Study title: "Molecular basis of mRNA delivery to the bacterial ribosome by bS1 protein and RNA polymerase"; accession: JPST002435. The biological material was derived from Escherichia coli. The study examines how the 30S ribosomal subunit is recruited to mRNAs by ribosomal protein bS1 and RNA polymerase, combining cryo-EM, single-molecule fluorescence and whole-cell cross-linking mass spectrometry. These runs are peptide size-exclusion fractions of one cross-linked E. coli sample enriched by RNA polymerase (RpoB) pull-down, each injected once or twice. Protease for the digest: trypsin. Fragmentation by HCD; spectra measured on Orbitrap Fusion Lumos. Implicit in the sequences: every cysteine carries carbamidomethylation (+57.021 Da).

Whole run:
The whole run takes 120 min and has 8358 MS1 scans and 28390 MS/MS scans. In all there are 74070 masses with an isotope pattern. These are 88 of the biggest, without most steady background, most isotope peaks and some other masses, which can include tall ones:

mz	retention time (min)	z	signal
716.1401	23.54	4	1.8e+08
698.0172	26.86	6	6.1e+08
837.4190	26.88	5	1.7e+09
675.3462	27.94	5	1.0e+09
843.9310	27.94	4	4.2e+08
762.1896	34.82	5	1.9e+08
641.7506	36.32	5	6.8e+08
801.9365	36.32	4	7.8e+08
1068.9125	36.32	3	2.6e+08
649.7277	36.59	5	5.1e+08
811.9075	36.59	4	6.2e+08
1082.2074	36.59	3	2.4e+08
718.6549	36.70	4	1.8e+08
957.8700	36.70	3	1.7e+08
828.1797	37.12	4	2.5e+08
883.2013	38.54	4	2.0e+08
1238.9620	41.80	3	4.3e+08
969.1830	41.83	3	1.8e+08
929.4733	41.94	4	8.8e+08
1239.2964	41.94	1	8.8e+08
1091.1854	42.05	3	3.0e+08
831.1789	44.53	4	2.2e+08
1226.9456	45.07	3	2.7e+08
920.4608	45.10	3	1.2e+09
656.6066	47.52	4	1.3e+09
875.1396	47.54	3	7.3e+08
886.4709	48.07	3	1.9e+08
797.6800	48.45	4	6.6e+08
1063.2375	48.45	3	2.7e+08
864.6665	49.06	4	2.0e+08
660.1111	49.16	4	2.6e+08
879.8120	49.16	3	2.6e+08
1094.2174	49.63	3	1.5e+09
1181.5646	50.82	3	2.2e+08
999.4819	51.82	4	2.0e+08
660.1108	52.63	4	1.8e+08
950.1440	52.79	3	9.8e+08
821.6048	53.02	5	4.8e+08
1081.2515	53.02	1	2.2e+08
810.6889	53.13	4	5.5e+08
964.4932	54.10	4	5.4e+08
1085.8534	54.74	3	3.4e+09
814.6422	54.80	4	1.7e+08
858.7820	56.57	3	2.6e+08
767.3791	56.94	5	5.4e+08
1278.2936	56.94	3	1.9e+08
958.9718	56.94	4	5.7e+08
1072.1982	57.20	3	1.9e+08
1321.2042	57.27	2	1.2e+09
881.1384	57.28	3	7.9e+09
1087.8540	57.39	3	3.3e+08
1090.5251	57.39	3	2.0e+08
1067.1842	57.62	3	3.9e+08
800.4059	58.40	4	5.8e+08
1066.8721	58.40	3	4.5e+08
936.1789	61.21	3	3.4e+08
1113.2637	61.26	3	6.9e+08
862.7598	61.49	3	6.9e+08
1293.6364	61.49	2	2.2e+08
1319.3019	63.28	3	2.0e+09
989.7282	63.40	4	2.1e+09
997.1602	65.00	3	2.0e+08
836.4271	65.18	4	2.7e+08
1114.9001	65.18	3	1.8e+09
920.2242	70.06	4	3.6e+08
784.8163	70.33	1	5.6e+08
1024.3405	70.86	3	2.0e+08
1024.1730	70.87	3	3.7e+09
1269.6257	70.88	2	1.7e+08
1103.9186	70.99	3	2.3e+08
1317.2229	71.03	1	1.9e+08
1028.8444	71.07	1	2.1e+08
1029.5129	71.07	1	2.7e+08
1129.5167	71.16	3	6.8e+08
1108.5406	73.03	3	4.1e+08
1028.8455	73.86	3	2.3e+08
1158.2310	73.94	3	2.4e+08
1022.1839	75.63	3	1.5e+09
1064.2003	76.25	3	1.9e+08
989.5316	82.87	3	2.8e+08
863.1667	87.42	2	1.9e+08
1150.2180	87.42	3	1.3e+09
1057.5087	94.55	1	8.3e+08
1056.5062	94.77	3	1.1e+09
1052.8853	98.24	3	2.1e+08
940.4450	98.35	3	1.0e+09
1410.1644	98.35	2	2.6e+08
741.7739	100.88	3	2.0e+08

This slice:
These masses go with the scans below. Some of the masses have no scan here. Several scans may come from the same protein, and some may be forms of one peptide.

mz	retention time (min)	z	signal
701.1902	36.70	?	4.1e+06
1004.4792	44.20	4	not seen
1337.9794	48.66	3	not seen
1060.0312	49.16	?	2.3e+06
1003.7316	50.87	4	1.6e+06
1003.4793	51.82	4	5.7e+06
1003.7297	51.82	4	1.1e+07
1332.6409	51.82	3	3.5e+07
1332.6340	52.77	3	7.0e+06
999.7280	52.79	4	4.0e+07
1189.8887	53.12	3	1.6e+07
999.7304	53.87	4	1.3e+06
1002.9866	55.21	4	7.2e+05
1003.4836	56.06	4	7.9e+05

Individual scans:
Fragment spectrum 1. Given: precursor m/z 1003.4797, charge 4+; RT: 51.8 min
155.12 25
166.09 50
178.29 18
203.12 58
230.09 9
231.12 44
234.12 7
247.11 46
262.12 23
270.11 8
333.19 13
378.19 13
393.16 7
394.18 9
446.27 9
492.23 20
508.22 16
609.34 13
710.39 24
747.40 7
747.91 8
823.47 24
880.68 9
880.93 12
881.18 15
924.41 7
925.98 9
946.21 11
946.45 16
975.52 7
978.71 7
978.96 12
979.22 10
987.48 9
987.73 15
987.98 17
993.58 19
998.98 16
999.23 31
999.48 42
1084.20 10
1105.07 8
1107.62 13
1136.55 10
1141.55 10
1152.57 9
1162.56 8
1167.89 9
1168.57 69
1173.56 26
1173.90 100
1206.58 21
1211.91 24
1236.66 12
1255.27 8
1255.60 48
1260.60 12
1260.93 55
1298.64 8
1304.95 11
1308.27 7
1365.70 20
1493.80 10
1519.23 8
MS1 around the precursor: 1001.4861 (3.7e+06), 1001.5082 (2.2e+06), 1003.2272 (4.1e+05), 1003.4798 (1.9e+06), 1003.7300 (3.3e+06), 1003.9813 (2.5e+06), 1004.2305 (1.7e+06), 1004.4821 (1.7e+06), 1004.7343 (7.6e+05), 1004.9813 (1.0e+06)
Peak labels:
y3: 333.19
y4: 446.27
y5: 609.34
y6: 710.39
y7: 823.47
y9: 993.58
y10: 1107.62
y11: 1236.66
y12: 1365.70
y13: 1493.80
y13^2: 747.40
y16^2: 925.98
y17^2: 975.52
y19^2: 1105.07
y31^3: 1168.57
y32^3: 1206.58
y33^3: 1255.60
y34^4: 978.71
b2: 247.11
b3: 394.18
b4: 508.22
p-CH4SO^4: 987.48
p-H2O^4: 998.98
p-NH3^4: 999.23
int PGD: 270.11
y13^2 isotope: 747.91
y34^4 isotope: 978.96
y34^4 2nd isotope: 979.22
p-CH4SO^4 isotope: 987.73
p-CH4SO^4 2nd isotope: 987.98
p-NH3^4 isotope: 999.48
Peptide matches: {"VM(+15.99)FNPGDTITSHDGWQMQVEEVKEENGLLTYIGTR": 0.80, "VMFNPGDTITSHDGWQM(+15.99)QVEEVKEENGLLTYIGTR": 0.10}
From: RNA polymerase-associated protein RapA (rapA, P60241)

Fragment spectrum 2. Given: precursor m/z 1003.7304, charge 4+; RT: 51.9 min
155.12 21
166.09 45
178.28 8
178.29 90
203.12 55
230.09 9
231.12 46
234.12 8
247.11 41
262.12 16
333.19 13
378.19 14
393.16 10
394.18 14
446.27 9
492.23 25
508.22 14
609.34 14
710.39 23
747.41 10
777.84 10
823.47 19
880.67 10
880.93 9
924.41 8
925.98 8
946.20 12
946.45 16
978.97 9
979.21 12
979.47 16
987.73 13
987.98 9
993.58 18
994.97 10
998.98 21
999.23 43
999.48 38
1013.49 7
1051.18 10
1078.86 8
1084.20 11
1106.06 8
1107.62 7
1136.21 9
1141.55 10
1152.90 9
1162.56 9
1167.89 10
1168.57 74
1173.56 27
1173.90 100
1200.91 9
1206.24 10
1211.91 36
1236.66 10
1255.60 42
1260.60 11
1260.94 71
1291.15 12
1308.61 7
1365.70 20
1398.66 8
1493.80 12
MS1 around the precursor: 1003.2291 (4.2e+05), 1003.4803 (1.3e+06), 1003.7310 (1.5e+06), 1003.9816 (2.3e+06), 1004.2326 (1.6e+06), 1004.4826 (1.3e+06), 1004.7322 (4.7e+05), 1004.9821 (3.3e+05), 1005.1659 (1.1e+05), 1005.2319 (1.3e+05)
Peak labels:
y3: 333.19
y4: 446.27
y5: 609.34
y6: 710.39
y7: 823.47
y9: 993.58
y10: 1107.62
y11: 1236.66
y12: 1365.70
y13: 1493.80
y13^2: 747.41
y16^2: 925.98
y28^3: 1078.86
y30^3: 1136.21
y31^3: 1168.57
y33^3: 1255.60
b2: 247.11
b3: 394.18
b4: 508.22
p-H2O^4: 998.98
p-NH3^4: 999.23
p-NH3^4 isotope: 999.48
Peptide matches: {"VM(+15.99)FNPGDTITSHDGWQMQVEEVKEENGLLTYIGTR isolated at M+1": 0.70, "VM(+15.99)FNPGDTITSHDGWQMQ(+0.98)VEEVKEENGLLTYIGTR": 0.05, "VM(+15.99)FNPGDTITSHDGWQ(+0.98)MQVEEVKEENGLLTYIGTR": 0.05}
From: RNA polymerase-associated protein RapA (rapA, P60241)

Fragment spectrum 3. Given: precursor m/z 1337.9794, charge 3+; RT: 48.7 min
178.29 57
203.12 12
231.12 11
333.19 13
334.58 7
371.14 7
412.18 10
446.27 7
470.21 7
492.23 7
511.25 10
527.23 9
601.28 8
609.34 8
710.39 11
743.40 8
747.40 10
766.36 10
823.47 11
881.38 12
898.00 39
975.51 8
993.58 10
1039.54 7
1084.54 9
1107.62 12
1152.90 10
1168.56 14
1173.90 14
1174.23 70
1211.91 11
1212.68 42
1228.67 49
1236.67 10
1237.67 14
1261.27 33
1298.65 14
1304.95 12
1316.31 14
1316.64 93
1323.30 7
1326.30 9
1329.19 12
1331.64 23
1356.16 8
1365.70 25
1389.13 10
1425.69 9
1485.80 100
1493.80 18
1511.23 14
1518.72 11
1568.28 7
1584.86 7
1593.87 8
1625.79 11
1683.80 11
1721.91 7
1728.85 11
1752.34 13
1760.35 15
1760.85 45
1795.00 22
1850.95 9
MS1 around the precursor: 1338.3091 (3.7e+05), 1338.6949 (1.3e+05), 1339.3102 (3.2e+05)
Peak labels:
y3: 333.19
y4: 446.27
y5: 609.34
y6: 710.39
y7: 823.47
y9: 993.58
y10: 1107.62
y11: 1236.67
y12: 1365.70
y13: 1493.80
y13^2: 747.40
y15: 1721.91
y16: 1850.95
y17^2: 975.51
y18^2: 1039.54
y22^2: 1298.65
y23^2: 1356.16
y26^2: 1518.72
y28^2: 1625.79
y31^2: 1760.35
y32^3: 1211.91
b2: 231.12
b4: 492.23
a2: 203.12
p-CH4SO^3: 1316.31
p-H2O^3: 1331.64
y11 isotope: 1237.67
p-CH4SO^3 isotope: 1316.64
y31^2 isotope: 1760.85
Peptide matches: {"VMFNPGDTITSHDGWQM(+15.99)QVEEVKEENGLLTYIGTR isolated at M+1": 0.85, "VMFNPGDTITSHDGW(+15.99)QMQVEEVKEENGLLTYIGTR isolated at M+1": 0.10}
From: RNA polymerase-associated protein RapA (rapA, P60241)

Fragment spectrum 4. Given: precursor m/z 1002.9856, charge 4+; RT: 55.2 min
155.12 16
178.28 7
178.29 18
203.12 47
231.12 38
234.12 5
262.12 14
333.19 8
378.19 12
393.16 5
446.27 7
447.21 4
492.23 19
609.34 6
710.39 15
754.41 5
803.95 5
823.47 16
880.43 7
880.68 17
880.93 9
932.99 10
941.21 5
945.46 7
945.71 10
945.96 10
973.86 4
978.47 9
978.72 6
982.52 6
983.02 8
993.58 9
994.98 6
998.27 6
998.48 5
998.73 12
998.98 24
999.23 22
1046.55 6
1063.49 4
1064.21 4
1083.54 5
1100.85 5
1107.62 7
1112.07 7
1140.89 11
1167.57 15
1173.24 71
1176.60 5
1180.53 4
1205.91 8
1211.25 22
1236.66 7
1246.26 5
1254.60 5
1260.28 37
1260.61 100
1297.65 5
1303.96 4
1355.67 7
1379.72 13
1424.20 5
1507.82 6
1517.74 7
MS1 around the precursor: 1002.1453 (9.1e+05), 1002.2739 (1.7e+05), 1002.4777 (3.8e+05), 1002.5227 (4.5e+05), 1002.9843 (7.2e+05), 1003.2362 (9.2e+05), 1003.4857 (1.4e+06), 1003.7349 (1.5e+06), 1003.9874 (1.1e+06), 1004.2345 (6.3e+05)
Peak labels:
y3: 333.19
y4: 446.27
y5: 609.34
y6: 710.39
y7: 823.47
y9: 993.58
y10: 1107.62
y11: 1236.66
y12: 1379.72
y13: 1507.82
y13^2: 754.41
y14^2: 803.95
y16^2: 932.99
y17^2: 982.52
y18^2: 1046.55
y19^2: 1112.07
y22^2: 1297.65
y25^3: 978.47
y26^2: 1517.74
y28^3: 1083.54
y30^3: 1140.89
y31^3: 1173.24
y32^3: 1211.25
y33^3: 1260.28
y33^4: 945.46
y34^3: 1303.96
b2: 231.12
b3: 378.19
b4: 492.23
a2: 203.12
p-H2O^4: 998.48
p-NH3^4: 998.73
int FN-CO: 234.12
int FN: 262.12
int MFN: 393.16
y33^4 isotope: 945.71
y33^4 2nd isotope: 945.96
y17^2 isotope: 983.02
p-NH3^4 isotope: 998.98
p-NH3^4 2nd isotope: 999.23
y33^3 isotope: 1260.61
Peptide matches: {"VMFNPGDTITSHDGWQMQVEEVKE(+14.02)ENGLLTYIGTR": 0.80, "VMFNPGDTITSHDGWQMQVEEVKEE(+14.02)NGLLTYIGTR": 0.05}
From: RNA polymerase-associated protein RapA (rapA, P60241)

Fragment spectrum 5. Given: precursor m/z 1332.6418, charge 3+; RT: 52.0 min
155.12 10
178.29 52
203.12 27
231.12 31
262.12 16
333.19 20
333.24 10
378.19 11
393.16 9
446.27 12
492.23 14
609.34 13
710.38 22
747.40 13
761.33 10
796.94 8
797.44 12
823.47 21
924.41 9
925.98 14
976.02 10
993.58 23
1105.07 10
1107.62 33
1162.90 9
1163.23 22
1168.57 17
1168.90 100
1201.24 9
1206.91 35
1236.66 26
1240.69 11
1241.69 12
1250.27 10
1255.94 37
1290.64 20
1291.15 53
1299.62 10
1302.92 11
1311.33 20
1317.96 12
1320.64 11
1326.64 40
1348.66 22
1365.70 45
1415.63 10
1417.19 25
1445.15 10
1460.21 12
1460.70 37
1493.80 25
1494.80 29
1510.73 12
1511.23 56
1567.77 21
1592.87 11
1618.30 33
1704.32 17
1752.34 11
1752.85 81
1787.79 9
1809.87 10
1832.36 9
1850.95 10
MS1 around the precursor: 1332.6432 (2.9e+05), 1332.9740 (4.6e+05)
Peak labels:
y3: 333.19
y4: 446.27
y5: 609.34
y6: 710.38
y7: 823.47
y9: 993.58
y10: 1107.62
y11: 1236.66
y12: 1365.70
y13: 1493.80
y13^2: 747.40
y14: 1592.87
y14^2: 796.94
y16: 1850.95
y16^2: 925.98
y19^2: 1105.07
y22^2: 1291.15
y23^2: 1348.66
y24^2: 1417.19
y25^2: 1460.70
y26^2: 1511.23
y27^2: 1567.77
y28^2: 1618.30
y30^2: 1704.32
y31^2: 1752.85
y32^2: 1809.87
y32^3: 1206.91
y33^3: 1255.94
y34^3: 1299.62
b2: 231.12
b3: 378.19
b4: 492.23
b7: 761.33
b13: 1415.63
b16: 1787.79
b25^2: 1445.15
b32^2: 1832.36
a2: 203.12
p-H2O^3: 1326.64
int FN: 262.12
int MFN: 393.16
y14^2 isotope: 797.44
y13 isotope: 1494.80
Peptide matches: {"VMFNPGDTITSHDGWQ(+0.98)MQVEEVKEENGLLTYIGTR": 0.95}
From: RNA polymerase-associated protein RapA (rapA, P60241)

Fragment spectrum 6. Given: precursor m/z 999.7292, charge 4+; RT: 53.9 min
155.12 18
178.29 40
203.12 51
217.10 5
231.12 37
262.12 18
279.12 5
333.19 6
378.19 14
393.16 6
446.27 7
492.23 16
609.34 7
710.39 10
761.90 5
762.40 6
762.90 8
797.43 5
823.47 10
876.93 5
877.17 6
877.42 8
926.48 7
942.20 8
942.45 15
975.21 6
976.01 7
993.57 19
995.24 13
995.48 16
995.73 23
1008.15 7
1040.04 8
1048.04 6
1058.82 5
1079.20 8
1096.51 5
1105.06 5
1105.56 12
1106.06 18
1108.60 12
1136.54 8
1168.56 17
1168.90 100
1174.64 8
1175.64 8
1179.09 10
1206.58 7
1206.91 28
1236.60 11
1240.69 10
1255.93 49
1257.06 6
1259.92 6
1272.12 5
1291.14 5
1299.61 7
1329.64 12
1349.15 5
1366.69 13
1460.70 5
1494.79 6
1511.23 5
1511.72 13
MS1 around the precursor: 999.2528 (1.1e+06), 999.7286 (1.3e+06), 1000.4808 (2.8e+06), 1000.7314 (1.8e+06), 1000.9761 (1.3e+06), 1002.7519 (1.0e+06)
The same neutral mass as scan 5, in a different charge state, but 2 min later. A modification may sit on another residue here, which would move the fragments between the two sites. Shared peaks include scan 5's y7, y9, y22^2, y25^2, y26^2, y32^3, y33^3 and y34^3.
Peak labels:
y3: 333.19
y4: 446.27
y5: 609.34
y6: 710.39
y7: 823.47
y9: 993.57
y10: 1108.60
y12: 1366.69
y13: 1494.79
y14^2: 797.43
y16^2: 926.48
y17^2: 976.01
y18^2: 1040.04
y19^2: 1105.56
y22^2: 1291.14
y25^2: 1460.70
y26^2: 1511.23
y28^3: 1079.20
y30^3: 1136.54
y31^3: 1168.90
y32^3: 1206.91
y33^3: 1255.93
y33^4: 942.20
y34^3: 1299.61
b2: 231.12
b3: 378.19
b4: 492.23
a2: 203.12
int FN: 262.12
int MF: 279.12
int MFN: 393.16
y33^4 isotope: 942.45
y19^2 isotope: 1106.06
y26^2 isotope: 1511.72
Peptide matches: {"VMFNPGDTITSHDGWQMQVEEVKEEN(+0.98)GLLTYIGTR": 0.99}
From: RNA polymerase-associated protein RapA (rapA, P60241)

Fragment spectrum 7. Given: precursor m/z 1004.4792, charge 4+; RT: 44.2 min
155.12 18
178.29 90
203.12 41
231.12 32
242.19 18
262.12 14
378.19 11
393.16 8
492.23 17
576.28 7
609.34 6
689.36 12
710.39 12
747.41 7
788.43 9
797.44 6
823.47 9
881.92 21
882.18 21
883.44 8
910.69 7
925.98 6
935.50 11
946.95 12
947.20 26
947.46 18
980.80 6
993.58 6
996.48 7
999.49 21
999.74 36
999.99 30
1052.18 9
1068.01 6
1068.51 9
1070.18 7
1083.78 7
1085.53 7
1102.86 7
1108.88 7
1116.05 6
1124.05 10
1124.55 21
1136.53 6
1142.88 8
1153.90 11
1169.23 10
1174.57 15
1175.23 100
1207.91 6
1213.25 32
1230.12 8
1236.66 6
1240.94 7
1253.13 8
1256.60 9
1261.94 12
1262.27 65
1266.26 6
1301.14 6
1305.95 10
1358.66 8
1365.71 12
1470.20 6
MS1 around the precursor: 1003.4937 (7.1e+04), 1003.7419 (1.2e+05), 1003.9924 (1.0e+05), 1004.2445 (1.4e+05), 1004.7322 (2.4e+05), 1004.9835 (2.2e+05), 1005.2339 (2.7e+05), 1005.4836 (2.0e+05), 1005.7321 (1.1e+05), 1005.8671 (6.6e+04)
Peak labels:
y5: 609.34
y6: 710.39
y7: 823.47
y9: 993.58
y11: 1236.66
y12: 1365.71
y13^2: 747.41
y16^2: 925.98
y25^2: 1470.20
y28^3: 1085.53
y30^3: 1142.88
y31^3: 1175.23
y32^3: 1213.25
y33^3: 1262.27
y33^4: 946.95
y34^3: 1305.95
b2: 231.12
b3: 378.19
b4: 492.23
y14-NH3^2: 788.43
a2: 203.12
int FN: 262.12
int MFN: 393.16
y33^4 isotope: 947.20
y33^4 2nd isotope: 947.46
Peptide matches: {"VMFNPGDTITSHDGW(+3.99)QM(+15.99)QVEEVKEENGLLTYIGTR": 0.30}
From: RNA polymerase-associated protein RapA (rapA, P60241), if the peptide is right

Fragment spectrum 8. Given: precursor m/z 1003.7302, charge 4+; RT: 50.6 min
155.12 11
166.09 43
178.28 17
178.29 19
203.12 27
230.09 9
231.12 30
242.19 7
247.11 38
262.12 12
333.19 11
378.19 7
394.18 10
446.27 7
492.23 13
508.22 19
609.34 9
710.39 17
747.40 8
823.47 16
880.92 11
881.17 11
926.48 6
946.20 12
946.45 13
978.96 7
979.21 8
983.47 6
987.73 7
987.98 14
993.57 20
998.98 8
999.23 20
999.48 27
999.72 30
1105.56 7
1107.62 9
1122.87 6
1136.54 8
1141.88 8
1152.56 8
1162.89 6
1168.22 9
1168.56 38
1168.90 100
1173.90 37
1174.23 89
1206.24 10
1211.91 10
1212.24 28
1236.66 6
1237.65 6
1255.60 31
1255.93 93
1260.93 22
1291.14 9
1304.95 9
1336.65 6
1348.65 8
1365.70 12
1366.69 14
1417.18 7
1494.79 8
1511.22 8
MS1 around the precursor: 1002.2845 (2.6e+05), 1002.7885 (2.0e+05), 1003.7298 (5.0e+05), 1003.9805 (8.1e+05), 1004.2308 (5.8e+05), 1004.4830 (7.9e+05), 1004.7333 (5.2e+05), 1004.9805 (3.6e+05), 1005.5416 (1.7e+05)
Peak labels:
y3: 333.19
y4: 446.27
y5: 609.34
y6: 710.39
y7: 823.47
y9: 993.57
y11: 1237.65
y12: 1366.69
y13: 1494.79
y16^2: 926.48
y19^2: 1105.56
y22^2: 1291.14
y23^2: 1348.65
y24^2: 1417.18
y26^2: 1511.22
y30^3: 1136.54
y31^3: 1168.90
y33^3: 1255.93
y34^3: 1304.95
y34^4: 978.96
b2: 247.11
b3: 394.18
b4: 508.22
p-CH4SO^4: 987.73
p-H2O^4: 999.23
p-NH3^4: 999.48
int FN: 262.12
y34^4 isotope: 979.21
p-CH4SO^4 isotope: 987.98
p-NH3^4 isotope: 999.72
Peptide matches: {"VM(+15.99)FNPGDTITSHDGWQMQVEEVKEEN(+0.98)GLLTYIGTR": 0.40}
From: RNA polymerase-associated protein RapA (rapA, P60241), if the peptide is right

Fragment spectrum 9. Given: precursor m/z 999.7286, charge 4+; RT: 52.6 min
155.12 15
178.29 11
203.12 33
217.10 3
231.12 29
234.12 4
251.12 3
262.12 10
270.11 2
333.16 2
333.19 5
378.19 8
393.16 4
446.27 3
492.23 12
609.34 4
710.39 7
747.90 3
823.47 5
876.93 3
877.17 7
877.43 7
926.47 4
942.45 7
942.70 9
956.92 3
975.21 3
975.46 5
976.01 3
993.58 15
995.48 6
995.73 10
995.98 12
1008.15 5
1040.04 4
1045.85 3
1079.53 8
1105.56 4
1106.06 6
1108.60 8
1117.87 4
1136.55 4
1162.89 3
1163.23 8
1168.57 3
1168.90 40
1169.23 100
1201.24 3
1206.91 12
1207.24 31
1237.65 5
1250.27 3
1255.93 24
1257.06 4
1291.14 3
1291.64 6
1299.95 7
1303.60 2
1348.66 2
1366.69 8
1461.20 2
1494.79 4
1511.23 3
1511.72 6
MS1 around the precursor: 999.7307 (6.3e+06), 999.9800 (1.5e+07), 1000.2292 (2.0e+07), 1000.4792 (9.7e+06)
The same precursor as scan 6. Shared peaks include that scan's y18^2, y19^2, y22^2, y26^2, y30^3, y31^3, y32^3 and y33^3.
Peak labels:
y3: 333.19
y4: 446.27
y5: 609.34
y6: 710.39
y7: 823.47
y9: 993.58
y10: 1108.60
y11: 1237.65
y12: 1366.69
y13: 1494.79
y13^2: 747.90
y16^2: 926.47
y17^2: 976.01
y18^2: 1040.04
y19^2: 1105.56
y22^2: 1291.14
y23^2: 1348.66
y26^2: 1511.23
y30^3: 1136.55
y31^3: 1168.90
y32^3: 1206.91
y33^3: 1255.93
b2: 231.12
b3: 378.19
b4: 492.23
b9: 975.46
a2: 203.12
p-NH3^4: 995.48
int FN-CO: 234.12
int FN: 262.12
int PGD: 270.11
int MFN: 393.16
p-NH3^4 isotope: 995.73
p-NH3^4 2nd isotope: 995.98
y19^2 isotope: 1106.06
y31^3 isotope: 1169.23
y32^3 isotope: 1207.24
y22^2 isotope: 1291.64
y26^2 isotope: 1511.72
Peptide matches: {"VMFNPGDTITSHDGWQMQVEEVKEEN(+0.98)GLLTYIGTR": 0.99}
From: RNA polymerase-associated protein RapA (rapA, P60241)

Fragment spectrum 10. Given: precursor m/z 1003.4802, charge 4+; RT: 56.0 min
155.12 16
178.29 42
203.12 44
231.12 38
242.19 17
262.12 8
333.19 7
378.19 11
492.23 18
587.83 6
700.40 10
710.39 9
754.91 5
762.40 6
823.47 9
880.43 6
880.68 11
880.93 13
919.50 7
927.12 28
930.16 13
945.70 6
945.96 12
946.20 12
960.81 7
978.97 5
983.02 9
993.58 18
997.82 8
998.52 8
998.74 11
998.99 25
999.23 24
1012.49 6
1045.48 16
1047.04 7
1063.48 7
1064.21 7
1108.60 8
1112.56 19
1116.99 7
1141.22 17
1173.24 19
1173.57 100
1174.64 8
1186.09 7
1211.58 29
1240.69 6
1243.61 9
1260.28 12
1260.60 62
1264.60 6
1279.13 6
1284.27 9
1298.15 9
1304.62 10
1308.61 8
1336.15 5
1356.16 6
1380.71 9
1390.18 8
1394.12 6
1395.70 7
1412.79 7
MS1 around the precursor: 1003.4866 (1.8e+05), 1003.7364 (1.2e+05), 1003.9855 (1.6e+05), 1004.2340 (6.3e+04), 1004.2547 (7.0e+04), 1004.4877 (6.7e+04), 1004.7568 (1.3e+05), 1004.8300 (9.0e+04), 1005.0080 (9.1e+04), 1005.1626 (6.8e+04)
Relative to scan 5, this peptide measures about 14.99 Da heavier. The peaks in common include scan 5's b2, b3, b4, y3, y6, y7 and y9. Shifted by that mass, divided by the ion's charge: that scan's y23^2 to 1356.16, y34^3 to 1304.62.
Peak labels:
y3: 333.19
y6: 710.39
y7: 823.47
y9: 993.58
y23^2: 1356.16
y33^4: 945.96
y34^3: 1304.62
b2: 231.12
b3: 378.19
b4: 492.23
b28^3: 1063.48
a2: 203.12
p-H2O^4: 998.99
y33^4 isotope: 946.20
p-H2O^4 isotope: 999.23
Peptide matches: {"VMFNPGDTITSHDGWQM(+15.99)QVEEVKEENGLLTYIGTR": 0.90}
From: RNA polymerase-associated protein RapA (rapA, P60241)

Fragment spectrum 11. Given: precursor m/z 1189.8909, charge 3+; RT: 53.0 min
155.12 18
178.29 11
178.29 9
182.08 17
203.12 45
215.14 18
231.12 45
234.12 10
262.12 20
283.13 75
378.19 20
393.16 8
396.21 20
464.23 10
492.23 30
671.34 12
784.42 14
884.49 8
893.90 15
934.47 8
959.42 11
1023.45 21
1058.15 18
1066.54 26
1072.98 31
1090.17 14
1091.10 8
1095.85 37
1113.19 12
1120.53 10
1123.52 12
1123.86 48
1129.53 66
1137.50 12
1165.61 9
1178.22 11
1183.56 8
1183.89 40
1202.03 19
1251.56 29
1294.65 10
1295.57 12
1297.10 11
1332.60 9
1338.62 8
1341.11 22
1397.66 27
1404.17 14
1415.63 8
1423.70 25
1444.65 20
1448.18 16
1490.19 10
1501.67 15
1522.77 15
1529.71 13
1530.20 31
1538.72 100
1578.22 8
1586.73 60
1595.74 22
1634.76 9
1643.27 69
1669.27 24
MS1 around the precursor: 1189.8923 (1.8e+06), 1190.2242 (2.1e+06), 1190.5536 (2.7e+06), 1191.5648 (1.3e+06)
Against scan 9, the neutral mass is about 428.23 Da lighter. Shared peaks include scan 9's b2, b3 and b4. Moved by the same mass, divided by the ion's charge: scan 9's y13 to 1066.54 (y9 here), y26^2 to 1297.10 (y22^2 here), y33^3 to 1113.19 (y29^3 here).
Peak labels:
y1: 182.08
y2: 283.13
y3: 396.21
y9: 1066.54
y10: 1165.61
y11: 1294.65
y12: 1423.70
y13: 1522.77
y22^2: 1297.10
y24^2: 1404.17
y26^2: 1490.19
y27^2: 1538.72
y28^2: 1595.74
y29^2: 1669.27
y29^3: 1113.19
b2: 231.12
b3: 378.19
b4: 492.23
b13: 1415.63
b16^2: 893.90
b17^2: 959.42
b18^2: 1023.45
b19^2: 1072.98
b20^2: 1137.50
b21^2: 1202.03
b22^2: 1251.56
b25^2: 1444.65
b26^2: 1501.67
b28^2: 1586.73
b29^2: 1643.27
y27-H2O^2: 1529.71
b28-NH3^2: 1578.22
b29-NH3^2: 1634.76
a2: 203.12
a4: 464.23
p-H2O^3: 1183.89
int TI: 215.14
int FN-CO: 234.12
int FN: 262.12
int MFN: 393.16
y27-H2O^2 isotope: 1530.20
Peptide matches: {"VMFNPGDTITSHDGWQMQVEEVKEENGLLTY": 0.99}
From: RNA polymerase-associated protein RapA (rapA, P60241)

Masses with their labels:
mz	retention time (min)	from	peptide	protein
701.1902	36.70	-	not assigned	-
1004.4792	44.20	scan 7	VMFNPGDTITSHDGW(+3.99)QM(+15.99)QVEEVKEENGLLTYIGTR (only a guess)	rapA, if the peptide is right
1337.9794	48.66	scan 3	VMFNPGDTITSHDGWQM(+15.99)QVEEVKEENGLLTYIGTR isolated at M+1 (site uncertain)	rapA
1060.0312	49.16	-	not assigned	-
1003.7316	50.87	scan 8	VM(+15.99)FNPGDTITSHDGWQMQVEEVKEEN(+0.98)GLLTYIGTR (only a guess)	rapA, if the peptide is right
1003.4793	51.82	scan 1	VM(+15.99)FNPGDTITSHDGWQMQVEEVKEENGLLTYIGTR (site uncertain)	rapA
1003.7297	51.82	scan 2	VM(+15.99)FNPGDTITSHDGWQMQVEEVKEENGLLTYIGTR isolated at M+1 (modification uncertain)	rapA
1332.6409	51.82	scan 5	VMFNPGDTITSHDGWQ(+0.98)MQVEEVKEENGLLTYIGTR	rapA
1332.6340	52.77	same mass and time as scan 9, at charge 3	VMFNPGDTITSHDGWQMQVEEVKEEN(+0.98)GLLTYIGTR	rapA
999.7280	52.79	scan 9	VMFNPGDTITSHDGWQMQVEEVKEEN(+0.98)GLLTYIGTR	rapA
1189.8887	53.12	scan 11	VMFNPGDTITSHDGWQMQVEEVKEENGLLTY	rapA
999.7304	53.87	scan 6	VMFNPGDTITSHDGWQMQVEEVKEEN(+0.98)GLLTYIGTR	rapA
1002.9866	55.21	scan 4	VMFNPGDTITSHDGWQMQVEEVKE(+14.02)ENGLLTYIGTR (site uncertain)	rapA
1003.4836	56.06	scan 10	VMFNPGDTITSHDGWQM(+15.99)QVEEVKEENGLLTYIGTR	rapA

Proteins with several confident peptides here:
- Scans 1, 2, 3, 4, 5, 6, 9, 10 and 11: 2 peptides of RNA polymerase-associated protein RapA (rapA, P60241). These scans cover residues 53-87 of its 968 residues. Scans 7 and 8 may belong here too.